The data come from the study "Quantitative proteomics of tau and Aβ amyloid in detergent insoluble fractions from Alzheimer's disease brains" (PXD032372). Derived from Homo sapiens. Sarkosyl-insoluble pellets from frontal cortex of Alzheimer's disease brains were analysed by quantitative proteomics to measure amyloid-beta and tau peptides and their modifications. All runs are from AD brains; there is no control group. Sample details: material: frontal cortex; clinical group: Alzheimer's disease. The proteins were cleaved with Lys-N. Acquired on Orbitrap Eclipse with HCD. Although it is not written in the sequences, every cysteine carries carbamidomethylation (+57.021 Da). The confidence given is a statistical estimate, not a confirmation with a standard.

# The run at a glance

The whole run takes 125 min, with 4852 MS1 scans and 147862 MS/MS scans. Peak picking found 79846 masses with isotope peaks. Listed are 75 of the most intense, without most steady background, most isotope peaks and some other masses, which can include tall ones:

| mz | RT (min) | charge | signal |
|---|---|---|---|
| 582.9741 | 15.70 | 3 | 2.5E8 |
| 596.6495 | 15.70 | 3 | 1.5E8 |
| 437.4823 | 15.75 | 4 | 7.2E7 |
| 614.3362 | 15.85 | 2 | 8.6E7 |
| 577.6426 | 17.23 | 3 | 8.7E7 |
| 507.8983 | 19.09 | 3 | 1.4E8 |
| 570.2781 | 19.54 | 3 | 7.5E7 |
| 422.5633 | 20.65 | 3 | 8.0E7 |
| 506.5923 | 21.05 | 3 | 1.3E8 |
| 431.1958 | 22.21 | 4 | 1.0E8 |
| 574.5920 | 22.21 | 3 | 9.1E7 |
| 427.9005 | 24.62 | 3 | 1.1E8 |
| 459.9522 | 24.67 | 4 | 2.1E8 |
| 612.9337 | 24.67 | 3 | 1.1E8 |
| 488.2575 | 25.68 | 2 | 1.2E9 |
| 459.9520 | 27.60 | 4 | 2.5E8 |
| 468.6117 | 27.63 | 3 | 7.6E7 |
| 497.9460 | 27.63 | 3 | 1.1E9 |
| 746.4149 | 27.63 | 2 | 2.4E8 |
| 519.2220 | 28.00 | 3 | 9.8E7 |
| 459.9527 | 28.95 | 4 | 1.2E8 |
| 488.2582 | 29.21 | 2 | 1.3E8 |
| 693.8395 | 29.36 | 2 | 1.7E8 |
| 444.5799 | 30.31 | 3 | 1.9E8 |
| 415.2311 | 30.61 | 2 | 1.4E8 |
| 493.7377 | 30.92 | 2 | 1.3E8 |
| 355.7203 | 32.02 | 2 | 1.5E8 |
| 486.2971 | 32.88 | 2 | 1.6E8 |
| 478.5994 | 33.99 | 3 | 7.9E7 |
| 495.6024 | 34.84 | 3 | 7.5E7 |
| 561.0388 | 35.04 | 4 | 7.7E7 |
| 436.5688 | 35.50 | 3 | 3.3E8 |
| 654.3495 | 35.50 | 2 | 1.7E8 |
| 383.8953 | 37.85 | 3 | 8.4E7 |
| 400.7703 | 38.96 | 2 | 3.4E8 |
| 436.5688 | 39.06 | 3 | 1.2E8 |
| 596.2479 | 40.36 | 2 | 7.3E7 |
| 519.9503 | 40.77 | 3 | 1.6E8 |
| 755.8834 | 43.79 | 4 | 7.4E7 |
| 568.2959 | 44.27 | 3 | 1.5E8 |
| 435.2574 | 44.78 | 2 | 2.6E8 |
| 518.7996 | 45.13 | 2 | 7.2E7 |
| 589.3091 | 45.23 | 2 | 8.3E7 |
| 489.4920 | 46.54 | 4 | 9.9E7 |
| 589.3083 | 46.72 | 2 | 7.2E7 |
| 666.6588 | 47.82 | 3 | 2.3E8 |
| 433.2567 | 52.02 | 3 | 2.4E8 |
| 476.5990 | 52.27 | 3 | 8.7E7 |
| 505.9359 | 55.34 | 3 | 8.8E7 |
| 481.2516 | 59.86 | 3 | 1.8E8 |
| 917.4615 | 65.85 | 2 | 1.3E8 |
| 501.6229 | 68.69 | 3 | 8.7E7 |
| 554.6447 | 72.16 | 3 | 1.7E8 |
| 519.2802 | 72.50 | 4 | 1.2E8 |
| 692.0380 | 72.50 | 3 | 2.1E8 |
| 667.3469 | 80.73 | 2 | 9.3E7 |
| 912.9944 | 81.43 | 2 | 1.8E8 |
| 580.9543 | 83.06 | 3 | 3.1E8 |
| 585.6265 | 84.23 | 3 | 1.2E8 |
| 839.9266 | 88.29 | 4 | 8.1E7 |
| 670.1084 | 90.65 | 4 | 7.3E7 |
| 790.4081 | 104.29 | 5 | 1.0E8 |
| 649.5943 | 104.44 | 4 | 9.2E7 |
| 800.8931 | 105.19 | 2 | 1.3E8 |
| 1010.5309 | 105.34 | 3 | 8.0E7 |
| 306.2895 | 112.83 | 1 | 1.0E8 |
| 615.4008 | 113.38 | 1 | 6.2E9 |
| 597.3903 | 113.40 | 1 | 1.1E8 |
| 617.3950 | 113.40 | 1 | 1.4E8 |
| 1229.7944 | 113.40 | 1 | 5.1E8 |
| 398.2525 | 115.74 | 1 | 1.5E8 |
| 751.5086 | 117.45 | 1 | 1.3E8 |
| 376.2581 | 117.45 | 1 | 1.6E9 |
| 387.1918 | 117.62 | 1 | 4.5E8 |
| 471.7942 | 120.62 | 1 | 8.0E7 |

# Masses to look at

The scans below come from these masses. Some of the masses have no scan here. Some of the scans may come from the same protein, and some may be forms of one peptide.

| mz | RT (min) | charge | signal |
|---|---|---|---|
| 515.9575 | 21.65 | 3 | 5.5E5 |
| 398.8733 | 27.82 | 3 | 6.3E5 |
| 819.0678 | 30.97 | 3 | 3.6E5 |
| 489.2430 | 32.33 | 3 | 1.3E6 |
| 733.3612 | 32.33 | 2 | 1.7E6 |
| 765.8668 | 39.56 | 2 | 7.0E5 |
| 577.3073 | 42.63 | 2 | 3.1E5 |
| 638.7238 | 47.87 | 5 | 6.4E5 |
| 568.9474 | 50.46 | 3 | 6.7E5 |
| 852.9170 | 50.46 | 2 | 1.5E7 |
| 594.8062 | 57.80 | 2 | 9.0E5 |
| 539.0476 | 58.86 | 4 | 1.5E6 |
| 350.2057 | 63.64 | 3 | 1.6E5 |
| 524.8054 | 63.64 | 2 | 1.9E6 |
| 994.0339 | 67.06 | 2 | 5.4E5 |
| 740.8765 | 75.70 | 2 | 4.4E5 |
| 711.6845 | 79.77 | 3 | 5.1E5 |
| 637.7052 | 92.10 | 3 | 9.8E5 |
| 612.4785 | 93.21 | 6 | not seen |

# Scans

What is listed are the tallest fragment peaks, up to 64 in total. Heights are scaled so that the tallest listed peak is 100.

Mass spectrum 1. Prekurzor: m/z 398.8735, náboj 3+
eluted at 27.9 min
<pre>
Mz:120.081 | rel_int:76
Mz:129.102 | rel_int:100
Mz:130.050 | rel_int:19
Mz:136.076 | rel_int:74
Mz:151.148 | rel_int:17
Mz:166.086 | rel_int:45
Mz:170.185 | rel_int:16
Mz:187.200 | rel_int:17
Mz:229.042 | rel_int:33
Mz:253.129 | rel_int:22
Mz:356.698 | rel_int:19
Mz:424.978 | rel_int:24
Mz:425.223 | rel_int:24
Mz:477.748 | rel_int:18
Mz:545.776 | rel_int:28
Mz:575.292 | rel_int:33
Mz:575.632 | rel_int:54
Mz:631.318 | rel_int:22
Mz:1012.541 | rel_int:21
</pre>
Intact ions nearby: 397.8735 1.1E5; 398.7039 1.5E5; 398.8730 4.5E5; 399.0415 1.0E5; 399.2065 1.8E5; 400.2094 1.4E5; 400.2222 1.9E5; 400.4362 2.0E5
Ranking: unknown

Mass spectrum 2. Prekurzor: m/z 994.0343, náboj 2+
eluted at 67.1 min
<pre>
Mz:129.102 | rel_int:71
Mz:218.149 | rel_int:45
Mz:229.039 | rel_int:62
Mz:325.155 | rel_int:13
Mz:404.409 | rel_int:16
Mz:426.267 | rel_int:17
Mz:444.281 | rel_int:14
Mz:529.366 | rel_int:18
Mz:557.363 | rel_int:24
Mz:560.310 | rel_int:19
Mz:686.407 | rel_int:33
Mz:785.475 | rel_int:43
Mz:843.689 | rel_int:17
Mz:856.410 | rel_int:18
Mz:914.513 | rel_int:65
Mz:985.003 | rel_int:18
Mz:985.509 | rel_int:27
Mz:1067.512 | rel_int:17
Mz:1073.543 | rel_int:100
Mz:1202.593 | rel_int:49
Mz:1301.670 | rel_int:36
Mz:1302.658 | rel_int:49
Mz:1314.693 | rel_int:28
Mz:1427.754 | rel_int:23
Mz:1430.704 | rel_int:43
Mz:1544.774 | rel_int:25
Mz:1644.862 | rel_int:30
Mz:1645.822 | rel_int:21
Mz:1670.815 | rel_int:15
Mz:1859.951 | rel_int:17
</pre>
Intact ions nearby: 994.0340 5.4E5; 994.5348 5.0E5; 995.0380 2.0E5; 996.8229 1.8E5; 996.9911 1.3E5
Ranking: {"KTITLEVEPSDTIENVKA": "99%"}
Protein: Ubiquitin-ribosomal protein eL40 fusion protein (UBA52, P62987) (or a close relative)
Peak annotations: 218.149 -> y2, 426.267 -> b4-18, 444.281 -> b4, 529.366 -> a5, 557.363 -> b5, 560.310 -> y5, 686.407 -> b6, 785.475 -> b7, 914.513 -> b8, 985.509 -> parent-17^2, 1073.543 -> y10, 1202.593 -> y11, 1301.670 -> y12, 1314.693 -> b12, 1427.754 -> b13, 1430.704 -> y13, 1644.862 -> y15

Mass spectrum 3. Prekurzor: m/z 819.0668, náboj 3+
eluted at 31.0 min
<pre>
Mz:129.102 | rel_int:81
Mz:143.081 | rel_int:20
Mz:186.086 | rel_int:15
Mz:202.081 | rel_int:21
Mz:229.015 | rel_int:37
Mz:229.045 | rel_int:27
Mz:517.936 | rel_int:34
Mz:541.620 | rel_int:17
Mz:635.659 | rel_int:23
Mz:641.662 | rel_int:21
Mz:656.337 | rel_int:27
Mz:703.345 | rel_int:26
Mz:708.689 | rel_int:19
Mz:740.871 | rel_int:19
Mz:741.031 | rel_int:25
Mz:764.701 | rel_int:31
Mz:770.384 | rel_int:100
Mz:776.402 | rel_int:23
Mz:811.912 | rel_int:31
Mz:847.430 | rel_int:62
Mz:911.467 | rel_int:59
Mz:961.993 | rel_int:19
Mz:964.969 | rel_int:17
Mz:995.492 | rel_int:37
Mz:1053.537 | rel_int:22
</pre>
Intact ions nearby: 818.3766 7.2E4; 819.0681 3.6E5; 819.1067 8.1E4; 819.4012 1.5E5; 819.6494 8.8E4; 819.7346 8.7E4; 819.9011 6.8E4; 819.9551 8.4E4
Ranking: {"KEAGGGGVGGPGAKSAAQAAAQTNSNAAG": "90%"}
Protein: SERPINE1 mRNA-binding protein 1 (SERBP1, Q8NC51)
Peak annotations: 143.081 -> internal-AA, 186.086 -> internal-NA, 202.081 -> internal-NS, 656.337 -> b8, 740.871 -> b18^2, 770.384 -> b10, 776.402 -> b19^2, 811.912 -> b20^2, 847.430 -> b21^2, 911.467 -> b22^2, 961.993 -> b23^2, 995.492 -> b13, 1053.537 -> b25-18^2

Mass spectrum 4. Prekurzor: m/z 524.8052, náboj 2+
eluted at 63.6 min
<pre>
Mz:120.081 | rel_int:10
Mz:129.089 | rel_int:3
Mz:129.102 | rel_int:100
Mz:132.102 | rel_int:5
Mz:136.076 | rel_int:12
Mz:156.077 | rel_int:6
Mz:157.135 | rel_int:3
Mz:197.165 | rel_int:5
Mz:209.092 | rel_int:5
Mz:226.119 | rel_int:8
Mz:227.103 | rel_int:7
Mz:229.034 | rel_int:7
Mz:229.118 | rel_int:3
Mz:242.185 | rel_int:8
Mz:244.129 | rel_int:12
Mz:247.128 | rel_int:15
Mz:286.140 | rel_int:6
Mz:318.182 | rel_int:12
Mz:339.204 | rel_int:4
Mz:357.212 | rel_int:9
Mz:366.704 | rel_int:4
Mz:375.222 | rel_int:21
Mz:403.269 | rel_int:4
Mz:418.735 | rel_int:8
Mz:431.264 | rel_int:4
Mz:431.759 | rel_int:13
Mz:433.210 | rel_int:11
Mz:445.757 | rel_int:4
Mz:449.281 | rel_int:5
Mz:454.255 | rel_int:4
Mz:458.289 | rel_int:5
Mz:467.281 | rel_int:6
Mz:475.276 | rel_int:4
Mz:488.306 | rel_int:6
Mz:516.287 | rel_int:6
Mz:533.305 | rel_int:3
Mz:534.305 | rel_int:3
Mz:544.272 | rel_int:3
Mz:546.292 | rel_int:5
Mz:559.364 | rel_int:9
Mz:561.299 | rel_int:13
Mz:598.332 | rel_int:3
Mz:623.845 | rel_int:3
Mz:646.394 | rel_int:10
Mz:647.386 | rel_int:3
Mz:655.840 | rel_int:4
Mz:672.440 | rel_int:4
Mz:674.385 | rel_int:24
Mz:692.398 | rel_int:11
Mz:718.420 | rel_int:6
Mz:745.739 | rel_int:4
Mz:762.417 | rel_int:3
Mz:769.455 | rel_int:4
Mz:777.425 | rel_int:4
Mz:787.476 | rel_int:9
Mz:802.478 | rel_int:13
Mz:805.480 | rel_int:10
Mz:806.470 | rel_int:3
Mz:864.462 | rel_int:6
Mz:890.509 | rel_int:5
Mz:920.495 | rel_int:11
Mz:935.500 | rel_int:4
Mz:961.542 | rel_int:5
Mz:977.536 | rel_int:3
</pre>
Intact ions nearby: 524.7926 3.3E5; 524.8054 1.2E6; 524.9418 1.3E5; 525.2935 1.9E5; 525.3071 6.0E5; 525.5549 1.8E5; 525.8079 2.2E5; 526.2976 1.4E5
Ranking: {"KDIGFIKLD": "99%"}
Protein: Small ribosomal subunit protein uS14 (RPS29, P62273)
Peak annotations: 120.081 -> imm. F, 226.119 -> b2-18, 227.103 -> b2-17, 229.118 -> y2-18, 244.129 -> b2, 247.128 -> y2, 286.140 -> internal-DIG, 318.182 -> internal-IGF, 339.204 -> b3-18, 357.212 -> b3, 375.222 -> y3, 431.264 -> internal-IGFI, 433.210 -> internal-DIGF, 449.281 -> b8-18^2, 458.289 -> b8^2, 488.306 -> y4, 516.287 -> parent-17^2, 533.305 -> a5, 544.272 -> b5-17, 561.299 -> b5, 646.394 -> a6, 674.385 -> b6, 692.398 -> y6, 802.478 -> b7, 805.480 -> y7

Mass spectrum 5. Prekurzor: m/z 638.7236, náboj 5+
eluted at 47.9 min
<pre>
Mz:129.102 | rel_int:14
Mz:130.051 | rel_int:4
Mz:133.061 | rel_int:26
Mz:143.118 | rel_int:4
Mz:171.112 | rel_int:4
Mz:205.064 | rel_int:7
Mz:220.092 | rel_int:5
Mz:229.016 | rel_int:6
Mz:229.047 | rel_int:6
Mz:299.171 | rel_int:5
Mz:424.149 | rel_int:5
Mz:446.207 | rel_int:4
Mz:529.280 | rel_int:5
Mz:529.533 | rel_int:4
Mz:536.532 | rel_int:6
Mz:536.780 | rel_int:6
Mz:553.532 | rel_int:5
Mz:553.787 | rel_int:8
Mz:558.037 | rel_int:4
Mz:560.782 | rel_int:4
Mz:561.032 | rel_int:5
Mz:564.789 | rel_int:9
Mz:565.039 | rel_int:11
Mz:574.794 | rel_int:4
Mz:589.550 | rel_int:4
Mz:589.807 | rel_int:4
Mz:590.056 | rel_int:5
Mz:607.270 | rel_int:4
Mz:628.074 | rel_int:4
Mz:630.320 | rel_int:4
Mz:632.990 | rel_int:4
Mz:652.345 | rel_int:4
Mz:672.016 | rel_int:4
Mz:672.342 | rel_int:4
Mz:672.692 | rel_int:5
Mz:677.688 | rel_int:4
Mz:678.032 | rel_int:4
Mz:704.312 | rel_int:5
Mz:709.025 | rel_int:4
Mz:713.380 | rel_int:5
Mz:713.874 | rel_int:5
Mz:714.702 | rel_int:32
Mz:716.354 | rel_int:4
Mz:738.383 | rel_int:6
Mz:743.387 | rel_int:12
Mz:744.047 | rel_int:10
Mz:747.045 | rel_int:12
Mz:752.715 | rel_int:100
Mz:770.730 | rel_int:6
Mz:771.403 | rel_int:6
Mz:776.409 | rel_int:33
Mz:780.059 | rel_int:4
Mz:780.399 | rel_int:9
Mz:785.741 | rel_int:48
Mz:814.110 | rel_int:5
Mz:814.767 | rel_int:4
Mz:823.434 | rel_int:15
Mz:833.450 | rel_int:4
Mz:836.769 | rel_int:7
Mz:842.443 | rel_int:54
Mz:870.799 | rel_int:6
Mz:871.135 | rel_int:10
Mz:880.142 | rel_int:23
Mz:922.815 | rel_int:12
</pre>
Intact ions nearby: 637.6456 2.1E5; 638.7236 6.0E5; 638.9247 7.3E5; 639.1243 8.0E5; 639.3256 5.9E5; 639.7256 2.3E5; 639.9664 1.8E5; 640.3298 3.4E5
Ranking: {"KAQQNRRGFSEEQLRQGQNVIGLQM[+15.9949]GSN": "90%"}
Protein: Transgelin-3 (TAGLN3, Q9UI15)
Peak annotations: 133.061 -> y1, 143.118 -> internal-IG-28, 171.112 -> internal-IG, 205.064 -> internal-M[+15.9949]G, 220.092 -> y2, 299.171 -> internal-GLQ, 424.149 -> y4, 446.207 -> internal-GLQM[+15.9949], 672.016 -> b17^3, 714.702 -> b18^3, 716.354 -> b12^2, 752.715 -> b19^3, 771.403 -> y8-64, 785.741 -> b20^3, 823.434 -> b21^3, 842.443 -> b22^3, 880.142 -> b23^3, 922.815 -> b24^3

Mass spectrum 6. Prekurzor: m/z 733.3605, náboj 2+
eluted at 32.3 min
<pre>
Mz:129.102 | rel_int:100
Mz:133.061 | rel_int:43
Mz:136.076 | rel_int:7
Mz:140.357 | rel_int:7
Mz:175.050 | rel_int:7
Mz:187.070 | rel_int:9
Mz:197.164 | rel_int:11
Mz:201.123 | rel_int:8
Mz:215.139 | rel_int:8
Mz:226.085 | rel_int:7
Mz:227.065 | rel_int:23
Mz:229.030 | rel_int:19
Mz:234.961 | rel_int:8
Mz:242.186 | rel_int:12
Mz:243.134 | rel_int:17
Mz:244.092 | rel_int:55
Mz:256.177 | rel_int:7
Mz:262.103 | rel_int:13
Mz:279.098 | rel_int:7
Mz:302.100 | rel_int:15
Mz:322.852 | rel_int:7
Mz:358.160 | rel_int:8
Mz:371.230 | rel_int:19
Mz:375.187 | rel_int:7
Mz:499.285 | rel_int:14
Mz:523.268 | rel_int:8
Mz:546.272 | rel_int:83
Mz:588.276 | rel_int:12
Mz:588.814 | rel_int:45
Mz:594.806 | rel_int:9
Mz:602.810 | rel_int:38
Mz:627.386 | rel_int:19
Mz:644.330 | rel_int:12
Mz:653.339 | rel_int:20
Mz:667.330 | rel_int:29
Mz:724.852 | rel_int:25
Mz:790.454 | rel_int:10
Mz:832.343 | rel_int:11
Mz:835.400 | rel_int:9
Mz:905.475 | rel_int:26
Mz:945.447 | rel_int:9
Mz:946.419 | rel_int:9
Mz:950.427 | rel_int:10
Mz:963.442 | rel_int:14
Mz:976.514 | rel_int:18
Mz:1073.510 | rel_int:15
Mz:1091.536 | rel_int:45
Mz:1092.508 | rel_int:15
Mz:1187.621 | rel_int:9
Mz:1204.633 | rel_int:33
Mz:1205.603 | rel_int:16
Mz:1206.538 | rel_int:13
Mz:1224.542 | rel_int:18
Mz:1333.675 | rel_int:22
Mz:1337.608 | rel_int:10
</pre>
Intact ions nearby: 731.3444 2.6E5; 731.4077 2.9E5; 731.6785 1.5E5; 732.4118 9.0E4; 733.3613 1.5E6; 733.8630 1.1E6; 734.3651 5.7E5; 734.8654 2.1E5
Ranking: {"KIEQKYDADLEN": "99%"}
Protein: Transgelin-3 (TAGLN3, Q9UI15)
Peak annotations: 133.061 -> y1, 136.076 -> imm. Y, 187.070 -> internal-DA, 215.139 -> internal-IE-28, 242.186 -> b2, 243.134 -> internal-IE, 244.092 -> y2-18, 262.103 -> y2, 279.098 -> internal-YD, 302.100 -> internal-DAD, 358.160 -> y3-17, 371.230 -> b3, 375.187 -> y3, 499.285 -> b4, 546.272 -> b9^2, 602.810 -> b10^2, 627.386 -> b5, 667.330 -> b11^2, 724.852 -> parent-17^2, 790.454 -> b6, 905.475 -> b7, 950.427 -> y8-17, 976.514 -> b8, 1073.510 -> b9-18, 1091.536 -> b9, 1204.633 -> b10, 1206.538 -> y10-18, 1224.542 -> y10, 1333.675 -> b11, 1337.608 -> y11

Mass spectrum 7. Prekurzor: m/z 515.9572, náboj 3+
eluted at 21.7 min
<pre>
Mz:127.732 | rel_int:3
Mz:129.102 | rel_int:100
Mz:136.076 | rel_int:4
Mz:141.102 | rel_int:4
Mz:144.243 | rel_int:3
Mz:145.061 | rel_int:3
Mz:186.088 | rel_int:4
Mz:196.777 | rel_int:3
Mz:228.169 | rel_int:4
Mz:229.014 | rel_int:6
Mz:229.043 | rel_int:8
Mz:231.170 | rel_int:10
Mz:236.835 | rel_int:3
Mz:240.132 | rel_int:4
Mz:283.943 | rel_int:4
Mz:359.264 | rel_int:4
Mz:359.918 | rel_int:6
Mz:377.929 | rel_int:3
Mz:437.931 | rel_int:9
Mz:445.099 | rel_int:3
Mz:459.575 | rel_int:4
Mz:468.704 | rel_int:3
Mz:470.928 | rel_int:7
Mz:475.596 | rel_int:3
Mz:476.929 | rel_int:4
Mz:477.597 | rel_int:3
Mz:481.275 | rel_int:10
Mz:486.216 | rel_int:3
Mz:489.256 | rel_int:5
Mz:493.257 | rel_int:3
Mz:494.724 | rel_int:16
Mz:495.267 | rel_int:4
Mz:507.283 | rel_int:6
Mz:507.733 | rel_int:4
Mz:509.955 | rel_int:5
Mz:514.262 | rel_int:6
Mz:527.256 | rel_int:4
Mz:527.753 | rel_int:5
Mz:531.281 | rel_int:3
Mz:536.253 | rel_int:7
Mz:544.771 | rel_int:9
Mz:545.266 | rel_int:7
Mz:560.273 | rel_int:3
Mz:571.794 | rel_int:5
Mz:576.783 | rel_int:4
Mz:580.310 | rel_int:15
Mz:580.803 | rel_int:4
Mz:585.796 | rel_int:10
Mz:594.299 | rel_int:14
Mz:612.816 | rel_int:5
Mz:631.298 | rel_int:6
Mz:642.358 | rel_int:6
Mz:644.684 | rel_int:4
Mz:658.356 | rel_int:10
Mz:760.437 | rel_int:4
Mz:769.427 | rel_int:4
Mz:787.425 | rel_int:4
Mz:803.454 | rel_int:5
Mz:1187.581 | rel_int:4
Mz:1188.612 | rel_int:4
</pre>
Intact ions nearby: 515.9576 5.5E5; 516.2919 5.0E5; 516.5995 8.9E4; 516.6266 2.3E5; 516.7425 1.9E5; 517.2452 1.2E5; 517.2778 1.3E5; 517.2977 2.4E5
Ranking: {"KANAEKTSGSNVKIV": "90%"}
Protein: ATP synthase F(1) complex subunit epsilon, mitochondrial (ATP5F1E, P56381)
Peak annotations: 231.170 -> y2, 359.264 -> y3, 509.955 -> parent-18^3, 514.262 -> b5, 536.253 -> b11-17^2, 544.771 -> b11^2, 585.796 -> b12-17^2, 594.299 -> b12^2, 642.358 -> b6, 658.356 -> b13^2, 803.454 -> y8, 1187.581 -> b12

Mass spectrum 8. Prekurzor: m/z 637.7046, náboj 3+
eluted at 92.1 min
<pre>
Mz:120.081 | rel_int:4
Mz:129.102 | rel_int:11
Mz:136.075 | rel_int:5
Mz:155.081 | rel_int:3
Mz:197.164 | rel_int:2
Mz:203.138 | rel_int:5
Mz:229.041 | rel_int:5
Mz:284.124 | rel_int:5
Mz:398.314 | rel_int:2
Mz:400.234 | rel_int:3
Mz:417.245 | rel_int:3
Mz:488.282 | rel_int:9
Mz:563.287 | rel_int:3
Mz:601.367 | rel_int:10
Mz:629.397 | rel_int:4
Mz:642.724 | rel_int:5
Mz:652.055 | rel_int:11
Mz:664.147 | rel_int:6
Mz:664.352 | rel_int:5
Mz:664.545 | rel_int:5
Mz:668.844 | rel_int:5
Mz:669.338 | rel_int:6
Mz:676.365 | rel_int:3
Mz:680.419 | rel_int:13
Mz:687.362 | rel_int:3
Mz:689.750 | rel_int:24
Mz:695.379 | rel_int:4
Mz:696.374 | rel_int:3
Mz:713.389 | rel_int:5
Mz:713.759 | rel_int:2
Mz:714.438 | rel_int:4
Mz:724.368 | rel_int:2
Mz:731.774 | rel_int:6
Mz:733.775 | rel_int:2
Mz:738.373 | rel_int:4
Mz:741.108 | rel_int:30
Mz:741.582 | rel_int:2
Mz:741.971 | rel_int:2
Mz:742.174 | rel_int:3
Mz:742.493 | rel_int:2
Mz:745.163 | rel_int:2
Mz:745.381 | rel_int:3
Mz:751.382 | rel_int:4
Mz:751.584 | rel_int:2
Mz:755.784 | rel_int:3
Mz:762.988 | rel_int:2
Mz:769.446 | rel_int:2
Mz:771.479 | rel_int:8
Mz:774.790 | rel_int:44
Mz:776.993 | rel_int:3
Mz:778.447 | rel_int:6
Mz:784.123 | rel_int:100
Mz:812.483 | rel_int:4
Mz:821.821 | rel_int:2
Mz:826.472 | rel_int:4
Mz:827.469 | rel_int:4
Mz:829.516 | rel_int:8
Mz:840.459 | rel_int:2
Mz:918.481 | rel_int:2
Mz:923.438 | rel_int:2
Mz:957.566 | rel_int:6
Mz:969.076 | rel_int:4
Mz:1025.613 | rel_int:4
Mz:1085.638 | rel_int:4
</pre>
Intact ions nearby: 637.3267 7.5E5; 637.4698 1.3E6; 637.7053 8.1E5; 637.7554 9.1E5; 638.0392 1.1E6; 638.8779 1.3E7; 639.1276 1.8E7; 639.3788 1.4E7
Ranking: {"KQQIQSIQQSIERLLV": "90%"}
Protein: NHP2-like protein 1 (SNU13, P55769)
Peak annotations: 120.081 -> b2-18^2, 629.397 -> y5, 695.379 -> b6-18, 696.374 -> b6-17, 713.389 -> b6, 742.493 -> y6, 812.483 -> y7-17, 826.472 -> b7, 829.516 -> y7, 957.566 -> y8, 1085.638 -> y9

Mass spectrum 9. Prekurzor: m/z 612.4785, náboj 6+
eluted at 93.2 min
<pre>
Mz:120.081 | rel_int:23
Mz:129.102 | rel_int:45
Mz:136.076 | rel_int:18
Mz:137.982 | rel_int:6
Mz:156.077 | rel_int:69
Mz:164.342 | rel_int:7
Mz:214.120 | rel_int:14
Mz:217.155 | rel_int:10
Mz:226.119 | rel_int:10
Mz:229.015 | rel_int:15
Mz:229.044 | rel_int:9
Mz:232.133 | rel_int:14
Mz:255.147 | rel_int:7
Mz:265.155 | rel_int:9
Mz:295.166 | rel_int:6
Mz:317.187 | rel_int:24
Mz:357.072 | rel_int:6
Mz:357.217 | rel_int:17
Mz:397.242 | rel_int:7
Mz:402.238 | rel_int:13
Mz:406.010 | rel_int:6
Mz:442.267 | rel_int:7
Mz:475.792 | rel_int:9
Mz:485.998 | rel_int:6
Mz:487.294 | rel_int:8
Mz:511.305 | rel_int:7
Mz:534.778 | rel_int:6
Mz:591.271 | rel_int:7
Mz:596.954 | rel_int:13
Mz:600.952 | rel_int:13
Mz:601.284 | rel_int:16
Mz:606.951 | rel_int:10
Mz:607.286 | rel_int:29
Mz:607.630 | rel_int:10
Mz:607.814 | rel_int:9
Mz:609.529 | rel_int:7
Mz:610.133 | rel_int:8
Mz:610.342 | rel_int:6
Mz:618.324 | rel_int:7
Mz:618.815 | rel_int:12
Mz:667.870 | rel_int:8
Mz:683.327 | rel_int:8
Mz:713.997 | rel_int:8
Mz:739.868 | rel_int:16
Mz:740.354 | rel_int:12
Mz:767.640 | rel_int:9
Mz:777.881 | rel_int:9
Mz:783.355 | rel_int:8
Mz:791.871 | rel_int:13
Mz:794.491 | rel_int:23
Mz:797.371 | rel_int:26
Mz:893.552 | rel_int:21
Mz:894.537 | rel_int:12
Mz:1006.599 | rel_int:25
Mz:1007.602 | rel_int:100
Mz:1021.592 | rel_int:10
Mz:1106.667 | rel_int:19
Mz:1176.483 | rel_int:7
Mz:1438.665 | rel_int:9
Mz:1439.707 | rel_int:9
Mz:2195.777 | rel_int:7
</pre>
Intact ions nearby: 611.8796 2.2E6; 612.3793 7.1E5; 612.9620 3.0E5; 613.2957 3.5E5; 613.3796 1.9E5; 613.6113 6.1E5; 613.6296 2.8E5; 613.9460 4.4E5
Ranking: no confident match

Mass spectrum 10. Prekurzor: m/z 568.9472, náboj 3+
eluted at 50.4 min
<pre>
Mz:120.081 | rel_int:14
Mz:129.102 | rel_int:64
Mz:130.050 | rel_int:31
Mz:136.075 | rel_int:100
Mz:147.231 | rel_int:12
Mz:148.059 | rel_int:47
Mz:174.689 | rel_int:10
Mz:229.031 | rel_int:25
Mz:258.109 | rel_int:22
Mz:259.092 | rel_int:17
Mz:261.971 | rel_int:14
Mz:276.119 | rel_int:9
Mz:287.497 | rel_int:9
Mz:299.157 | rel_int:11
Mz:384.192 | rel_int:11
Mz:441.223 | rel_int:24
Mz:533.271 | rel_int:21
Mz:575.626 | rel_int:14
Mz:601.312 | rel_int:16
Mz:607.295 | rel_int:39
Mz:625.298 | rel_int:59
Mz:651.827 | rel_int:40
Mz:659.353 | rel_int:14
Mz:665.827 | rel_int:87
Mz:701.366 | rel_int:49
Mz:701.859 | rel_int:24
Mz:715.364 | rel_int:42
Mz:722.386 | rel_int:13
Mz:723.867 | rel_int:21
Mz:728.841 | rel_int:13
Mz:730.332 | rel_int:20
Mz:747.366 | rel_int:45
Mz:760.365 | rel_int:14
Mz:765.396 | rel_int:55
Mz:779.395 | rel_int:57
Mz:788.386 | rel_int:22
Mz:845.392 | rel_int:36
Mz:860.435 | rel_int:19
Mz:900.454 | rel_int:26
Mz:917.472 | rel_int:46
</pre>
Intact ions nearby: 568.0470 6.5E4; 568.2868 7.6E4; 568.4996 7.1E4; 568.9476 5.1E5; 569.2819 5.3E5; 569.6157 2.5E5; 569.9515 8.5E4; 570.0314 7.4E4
Ranking: {"[+42.0106]-ANRGPSYGLSREVQE": "99%"}
Protein: Transgelin-3 (TAGLN3, Q9UI15)
Peak annotations: 130.050 -> y1-18, 136.075 -> imm. Y, 148.059 -> y1, 258.109 -> y2-18, 259.092 -> y2-17, 276.119 -> y2, 384.192 -> b3, 441.223 -> b4, 601.312 -> b11^2, 607.295 -> b6-18, 625.298 -> b6, 665.827 -> b12^2, 715.364 -> b13^2, 730.332 -> y6-17, 747.366 -> y6, 779.395 -> b14^2, 845.392 -> b8, 860.435 -> y7, 900.454 -> y8-17, 917.472 -> y8

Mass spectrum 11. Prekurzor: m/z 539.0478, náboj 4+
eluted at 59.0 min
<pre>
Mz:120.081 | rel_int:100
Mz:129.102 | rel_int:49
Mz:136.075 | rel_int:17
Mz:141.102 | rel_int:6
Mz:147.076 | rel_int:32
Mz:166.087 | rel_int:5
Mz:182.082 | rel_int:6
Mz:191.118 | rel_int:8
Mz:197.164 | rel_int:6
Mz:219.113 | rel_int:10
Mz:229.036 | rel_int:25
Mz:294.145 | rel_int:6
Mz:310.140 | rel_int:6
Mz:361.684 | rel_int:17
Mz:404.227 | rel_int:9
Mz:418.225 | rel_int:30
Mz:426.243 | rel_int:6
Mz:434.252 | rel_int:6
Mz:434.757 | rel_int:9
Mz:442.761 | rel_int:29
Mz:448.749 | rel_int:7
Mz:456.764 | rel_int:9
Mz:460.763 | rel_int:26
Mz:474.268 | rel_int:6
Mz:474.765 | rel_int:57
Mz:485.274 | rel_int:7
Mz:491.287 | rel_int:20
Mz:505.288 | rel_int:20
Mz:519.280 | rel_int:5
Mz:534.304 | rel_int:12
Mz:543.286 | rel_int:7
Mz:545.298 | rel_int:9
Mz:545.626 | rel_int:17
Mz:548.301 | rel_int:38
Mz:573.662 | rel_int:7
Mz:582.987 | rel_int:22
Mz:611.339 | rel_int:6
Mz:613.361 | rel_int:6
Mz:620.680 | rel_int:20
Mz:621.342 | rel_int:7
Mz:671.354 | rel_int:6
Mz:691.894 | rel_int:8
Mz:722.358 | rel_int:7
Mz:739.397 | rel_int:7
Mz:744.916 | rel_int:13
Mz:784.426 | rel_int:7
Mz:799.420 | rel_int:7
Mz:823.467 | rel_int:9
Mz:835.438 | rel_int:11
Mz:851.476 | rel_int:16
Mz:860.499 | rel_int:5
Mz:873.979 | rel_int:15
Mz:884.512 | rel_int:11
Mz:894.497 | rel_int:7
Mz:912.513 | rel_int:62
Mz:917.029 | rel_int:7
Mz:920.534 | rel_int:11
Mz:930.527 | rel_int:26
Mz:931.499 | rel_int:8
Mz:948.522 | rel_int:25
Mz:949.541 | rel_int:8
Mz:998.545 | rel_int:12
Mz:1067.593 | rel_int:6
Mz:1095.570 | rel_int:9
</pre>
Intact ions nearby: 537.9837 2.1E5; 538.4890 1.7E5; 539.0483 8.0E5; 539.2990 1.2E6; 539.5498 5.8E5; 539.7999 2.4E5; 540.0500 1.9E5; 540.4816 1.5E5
Ranking: {"KIQDKEGIPPDQQRLIFAG": "99%"}
Protein: Ubiquitin-ribosomal protein eL40 fusion protein (UBA52, P62987) (or a close relative)
Peak annotations: 120.081 -> imm. F, 147.076 -> y2, 294.145 -> y3, 310.140 -> internal-PPD, 456.764 -> b8^2, 485.274 -> b4, 505.288 -> b9^2, 545.298 -> b14^3, 582.987 -> b15^3, 611.339 -> b11^2, 613.361 -> b5, 620.680 -> b16^3, 621.342 -> y11^2, 722.358 -> internal-PPDQQR, 739.397 -> b13^2, 799.420 -> b7, 873.979 -> b15^2, 894.497 -> b8-18, 912.513 -> b8, 930.527 -> b16^2

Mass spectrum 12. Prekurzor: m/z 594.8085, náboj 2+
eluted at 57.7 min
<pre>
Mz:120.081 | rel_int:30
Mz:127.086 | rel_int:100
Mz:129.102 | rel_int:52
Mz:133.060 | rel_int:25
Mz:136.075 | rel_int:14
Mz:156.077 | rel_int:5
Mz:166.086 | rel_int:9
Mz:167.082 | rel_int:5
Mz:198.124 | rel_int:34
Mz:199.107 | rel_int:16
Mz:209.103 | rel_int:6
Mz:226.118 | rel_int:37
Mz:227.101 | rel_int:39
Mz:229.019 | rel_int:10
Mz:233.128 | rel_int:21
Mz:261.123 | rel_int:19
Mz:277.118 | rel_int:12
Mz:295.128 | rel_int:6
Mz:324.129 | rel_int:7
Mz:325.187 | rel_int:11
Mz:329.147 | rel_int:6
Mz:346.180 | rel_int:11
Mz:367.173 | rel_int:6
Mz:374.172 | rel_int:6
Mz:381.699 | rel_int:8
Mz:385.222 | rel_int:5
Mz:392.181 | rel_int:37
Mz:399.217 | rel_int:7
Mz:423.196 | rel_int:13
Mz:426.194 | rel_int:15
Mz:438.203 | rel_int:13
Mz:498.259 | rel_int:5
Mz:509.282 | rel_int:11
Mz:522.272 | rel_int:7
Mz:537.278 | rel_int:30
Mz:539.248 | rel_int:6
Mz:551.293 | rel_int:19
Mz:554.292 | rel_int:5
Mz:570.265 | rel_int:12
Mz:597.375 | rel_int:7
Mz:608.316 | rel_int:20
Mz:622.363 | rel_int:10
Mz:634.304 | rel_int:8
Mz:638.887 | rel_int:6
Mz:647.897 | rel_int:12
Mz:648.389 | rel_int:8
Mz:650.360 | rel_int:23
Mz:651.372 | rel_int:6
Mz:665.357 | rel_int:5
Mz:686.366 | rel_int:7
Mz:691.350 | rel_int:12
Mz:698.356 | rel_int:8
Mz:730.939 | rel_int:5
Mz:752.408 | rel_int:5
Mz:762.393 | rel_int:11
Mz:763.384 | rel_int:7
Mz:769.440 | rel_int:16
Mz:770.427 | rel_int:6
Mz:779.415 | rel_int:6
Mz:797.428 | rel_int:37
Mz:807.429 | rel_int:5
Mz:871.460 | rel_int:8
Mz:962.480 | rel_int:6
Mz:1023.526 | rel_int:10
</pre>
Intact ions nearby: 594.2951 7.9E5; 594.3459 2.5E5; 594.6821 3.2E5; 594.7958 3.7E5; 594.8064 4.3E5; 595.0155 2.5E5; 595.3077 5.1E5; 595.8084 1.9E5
Ranking: {"KVEGHVFPEF": "99%"}
Protein: Hepatocyte growth factor-regulated tyrosine kinase substrate (HGS, O14964)
Peak annotations: 120.081 -> imm. F, 166.086 -> y1, 277.118 -> y2-18, 295.128 -> y2, 324.129 -> internal-EGH, 374.172 -> y3-18, 392.181 -> y3, 399.217 -> b7^2, 423.196 -> internal-VEGH, 539.248 -> y4, 551.293 -> b5, 622.363 -> a6, 650.360 -> b6, 779.415 -> b7-18, 797.428 -> b7, 1023.526 -> b9

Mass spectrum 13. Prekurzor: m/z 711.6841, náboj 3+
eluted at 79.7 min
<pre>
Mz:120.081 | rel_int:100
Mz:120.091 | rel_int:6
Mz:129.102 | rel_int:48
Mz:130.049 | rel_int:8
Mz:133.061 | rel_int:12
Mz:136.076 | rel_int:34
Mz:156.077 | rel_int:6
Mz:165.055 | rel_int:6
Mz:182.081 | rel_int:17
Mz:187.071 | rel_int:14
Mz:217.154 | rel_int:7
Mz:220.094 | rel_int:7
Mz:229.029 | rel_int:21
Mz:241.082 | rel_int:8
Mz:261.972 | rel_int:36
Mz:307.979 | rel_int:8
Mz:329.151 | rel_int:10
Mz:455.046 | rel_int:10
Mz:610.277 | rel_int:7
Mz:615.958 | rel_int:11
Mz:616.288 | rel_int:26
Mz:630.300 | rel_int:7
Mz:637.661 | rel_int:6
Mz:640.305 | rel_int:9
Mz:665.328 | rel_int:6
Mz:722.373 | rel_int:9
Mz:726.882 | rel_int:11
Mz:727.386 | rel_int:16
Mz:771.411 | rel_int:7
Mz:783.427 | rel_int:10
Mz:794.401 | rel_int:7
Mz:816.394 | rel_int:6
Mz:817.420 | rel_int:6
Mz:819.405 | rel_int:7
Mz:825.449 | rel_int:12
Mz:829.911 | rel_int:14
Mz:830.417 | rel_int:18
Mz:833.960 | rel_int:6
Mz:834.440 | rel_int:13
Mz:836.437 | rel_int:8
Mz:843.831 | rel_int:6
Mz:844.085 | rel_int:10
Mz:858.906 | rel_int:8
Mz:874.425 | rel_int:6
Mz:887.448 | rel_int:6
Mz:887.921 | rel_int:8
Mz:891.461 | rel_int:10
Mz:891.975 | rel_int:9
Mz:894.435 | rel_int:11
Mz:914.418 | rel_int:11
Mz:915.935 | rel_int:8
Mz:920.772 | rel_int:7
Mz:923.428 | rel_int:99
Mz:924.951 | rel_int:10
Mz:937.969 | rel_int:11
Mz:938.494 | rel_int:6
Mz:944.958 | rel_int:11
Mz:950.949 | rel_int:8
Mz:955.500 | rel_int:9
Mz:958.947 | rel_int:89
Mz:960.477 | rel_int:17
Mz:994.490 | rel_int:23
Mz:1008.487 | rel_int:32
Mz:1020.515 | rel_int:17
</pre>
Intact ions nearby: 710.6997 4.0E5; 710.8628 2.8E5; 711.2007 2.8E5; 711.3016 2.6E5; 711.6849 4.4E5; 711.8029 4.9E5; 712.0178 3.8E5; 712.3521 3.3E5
Ranking: {"[+42.0106]-SESELGRKWDRCLADAVV": "90%"}
Protein: MICOS complex subunit MIC10 (MICOS10, Q5TGZ0)
Peak annotations: 130.049 -> b1, 217.154 -> y2, 241.082 -> b2-18, 914.418 -> b15-18^2, 923.428 -> b15^2, 958.947 -> b16^2, 1008.487 -> b17^2

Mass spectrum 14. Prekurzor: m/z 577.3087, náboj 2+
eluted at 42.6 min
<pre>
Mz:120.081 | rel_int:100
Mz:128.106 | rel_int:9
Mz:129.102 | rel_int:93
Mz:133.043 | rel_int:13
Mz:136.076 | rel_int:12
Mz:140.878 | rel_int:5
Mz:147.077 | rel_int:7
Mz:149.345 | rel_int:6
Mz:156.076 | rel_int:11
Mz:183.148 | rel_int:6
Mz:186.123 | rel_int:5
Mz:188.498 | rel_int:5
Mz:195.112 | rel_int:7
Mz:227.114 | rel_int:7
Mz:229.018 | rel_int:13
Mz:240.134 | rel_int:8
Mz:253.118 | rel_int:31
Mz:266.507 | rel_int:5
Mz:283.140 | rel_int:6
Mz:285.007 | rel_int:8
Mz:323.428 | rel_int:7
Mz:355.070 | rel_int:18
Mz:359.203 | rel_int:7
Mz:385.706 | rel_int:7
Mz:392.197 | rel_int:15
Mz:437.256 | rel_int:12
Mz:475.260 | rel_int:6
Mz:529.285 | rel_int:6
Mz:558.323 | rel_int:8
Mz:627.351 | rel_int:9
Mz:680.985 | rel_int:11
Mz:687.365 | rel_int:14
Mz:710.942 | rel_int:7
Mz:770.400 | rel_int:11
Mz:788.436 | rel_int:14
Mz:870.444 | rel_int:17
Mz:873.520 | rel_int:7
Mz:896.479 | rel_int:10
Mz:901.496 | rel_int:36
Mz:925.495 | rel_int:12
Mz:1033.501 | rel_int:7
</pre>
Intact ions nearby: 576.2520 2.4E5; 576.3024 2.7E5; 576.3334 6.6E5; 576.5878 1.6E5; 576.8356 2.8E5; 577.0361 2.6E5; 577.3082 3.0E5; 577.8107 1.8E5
Ranking: {"KKSDVETIFS": "70%", "KKVSDEITYA": "10%", "something else": "20%"}
Protein: RNA-binding protein Raly (RALY, Q9UKM9), if the peptide is right
Peak annotations, taking the likeliest candidate: 120.081 -> imm. F, 253.118 -> y2, 385.706 -> b7-18^2, 558.323 -> b5, 687.365 -> b6, 770.400 -> b7-18, 901.496 -> b8

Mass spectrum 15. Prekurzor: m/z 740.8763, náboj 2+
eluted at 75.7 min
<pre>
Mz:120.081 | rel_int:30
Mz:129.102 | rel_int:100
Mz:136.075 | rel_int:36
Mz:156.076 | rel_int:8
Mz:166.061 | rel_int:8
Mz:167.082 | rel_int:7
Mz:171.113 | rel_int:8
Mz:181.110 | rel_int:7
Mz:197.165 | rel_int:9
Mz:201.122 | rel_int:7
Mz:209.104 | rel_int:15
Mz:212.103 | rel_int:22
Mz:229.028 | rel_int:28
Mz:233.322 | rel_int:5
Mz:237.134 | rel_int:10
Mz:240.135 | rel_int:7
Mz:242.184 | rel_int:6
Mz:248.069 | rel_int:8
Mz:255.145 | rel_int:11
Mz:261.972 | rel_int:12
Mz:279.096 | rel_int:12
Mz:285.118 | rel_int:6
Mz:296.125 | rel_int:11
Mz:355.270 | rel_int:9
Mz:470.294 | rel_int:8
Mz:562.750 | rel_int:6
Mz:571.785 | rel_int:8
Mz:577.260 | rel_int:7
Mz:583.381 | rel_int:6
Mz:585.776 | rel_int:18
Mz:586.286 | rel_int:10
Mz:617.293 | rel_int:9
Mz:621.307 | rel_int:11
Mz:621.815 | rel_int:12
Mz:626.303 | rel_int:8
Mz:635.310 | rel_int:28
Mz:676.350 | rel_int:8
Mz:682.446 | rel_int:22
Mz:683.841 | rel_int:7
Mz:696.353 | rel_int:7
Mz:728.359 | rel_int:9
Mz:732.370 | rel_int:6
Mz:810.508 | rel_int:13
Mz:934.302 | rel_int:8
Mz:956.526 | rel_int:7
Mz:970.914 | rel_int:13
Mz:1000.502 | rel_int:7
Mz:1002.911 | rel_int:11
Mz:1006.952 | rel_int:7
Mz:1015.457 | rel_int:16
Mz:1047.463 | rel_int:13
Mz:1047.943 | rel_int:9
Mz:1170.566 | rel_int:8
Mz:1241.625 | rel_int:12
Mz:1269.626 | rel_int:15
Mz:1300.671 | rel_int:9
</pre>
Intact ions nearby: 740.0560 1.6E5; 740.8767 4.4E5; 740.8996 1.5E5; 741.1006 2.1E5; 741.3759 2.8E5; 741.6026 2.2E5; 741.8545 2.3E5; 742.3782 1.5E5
Ranking: {"KLLDLVQQSCNY": "99%"}
Protein: NHP2-like protein 1 (SNU13, P55769)
Peak annotations: 136.075 -> imm. Y, 242.184 -> b2, 279.096 -> y2-17, 296.125 -> y2, 355.270 -> b3, 470.294 -> b4, 583.381 -> b5, 682.446 -> b6, 732.370 -> parent-17^2, 810.508 -> b7

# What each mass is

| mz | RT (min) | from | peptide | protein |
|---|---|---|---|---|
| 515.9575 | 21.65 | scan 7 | KANAEKTSGSNVKIV | ATP5F1E |
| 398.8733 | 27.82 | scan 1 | unknown | - |
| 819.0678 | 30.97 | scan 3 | KEAGGGGVGGPGAKSAAQAAAQTNSNAAG | SERBP1 |
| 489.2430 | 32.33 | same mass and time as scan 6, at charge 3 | KIEQKYDADLEN | TAGLN3 |
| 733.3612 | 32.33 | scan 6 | KIEQKYDADLEN | TAGLN3 |
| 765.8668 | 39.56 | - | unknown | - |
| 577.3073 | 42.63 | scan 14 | KKSDVETIFS (uncertain) | RALY, if the peptide is right |
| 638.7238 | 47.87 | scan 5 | KAQQNRRGFSEEQLRQGQNVIGLQM[+15.9949]GSN | TAGLN3 |
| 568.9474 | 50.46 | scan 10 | [+42.0106]-ANRGPSYGLSREVQE | TAGLN3 |
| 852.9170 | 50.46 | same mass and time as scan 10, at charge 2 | [+42.0106]-ANRGPSYGLSREVQE | TAGLN3 |
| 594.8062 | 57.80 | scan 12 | KVEGHVFPEF | HGS |
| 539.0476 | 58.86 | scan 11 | KIQDKEGIPPDQQRLIFAG | UBA52 (or a close relative) |
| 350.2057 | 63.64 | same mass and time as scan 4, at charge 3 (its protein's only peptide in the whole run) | KDIGFIKLD | RPS29 (rests on one peptide) |
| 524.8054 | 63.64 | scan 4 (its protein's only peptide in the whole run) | KDIGFIKLD | RPS29 (rests on one peptide) |
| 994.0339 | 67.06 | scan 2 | KTITLEVEPSDTIENVKA | UBA52 (or a close relative) |
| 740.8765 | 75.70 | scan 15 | KLLDLVQQSCNY | SNU13 |
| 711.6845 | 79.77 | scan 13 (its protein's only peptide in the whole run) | [+42.0106]-SESELGRKWDRCLADAVV | MICOS10 (rests on one peptide) |
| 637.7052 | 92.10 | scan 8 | KQQIQSIQQSIERLLV | SNU13 |
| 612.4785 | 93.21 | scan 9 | unknown | - |

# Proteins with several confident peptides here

- Scans 2 and 11: 2 peptides of Ubiquitin-ribosomal protein eL40 fusion protein (UBA52, P62987). These scans cover residues 11-47 of its 128 residues. Each could also come from a close relative.
- Scans 5, 6 and 10: 3 peptides of Transgelin-3 (TAGLN3, Q9UI15). These scans cover residues 2-28 and 154-181 of its 199 residues.
- Scans 8 and 15: 2 peptides of NHP2-like protein 1 (SNU13, P55769). These scans cover residues 21-32 and 113-128 of its 128 residues.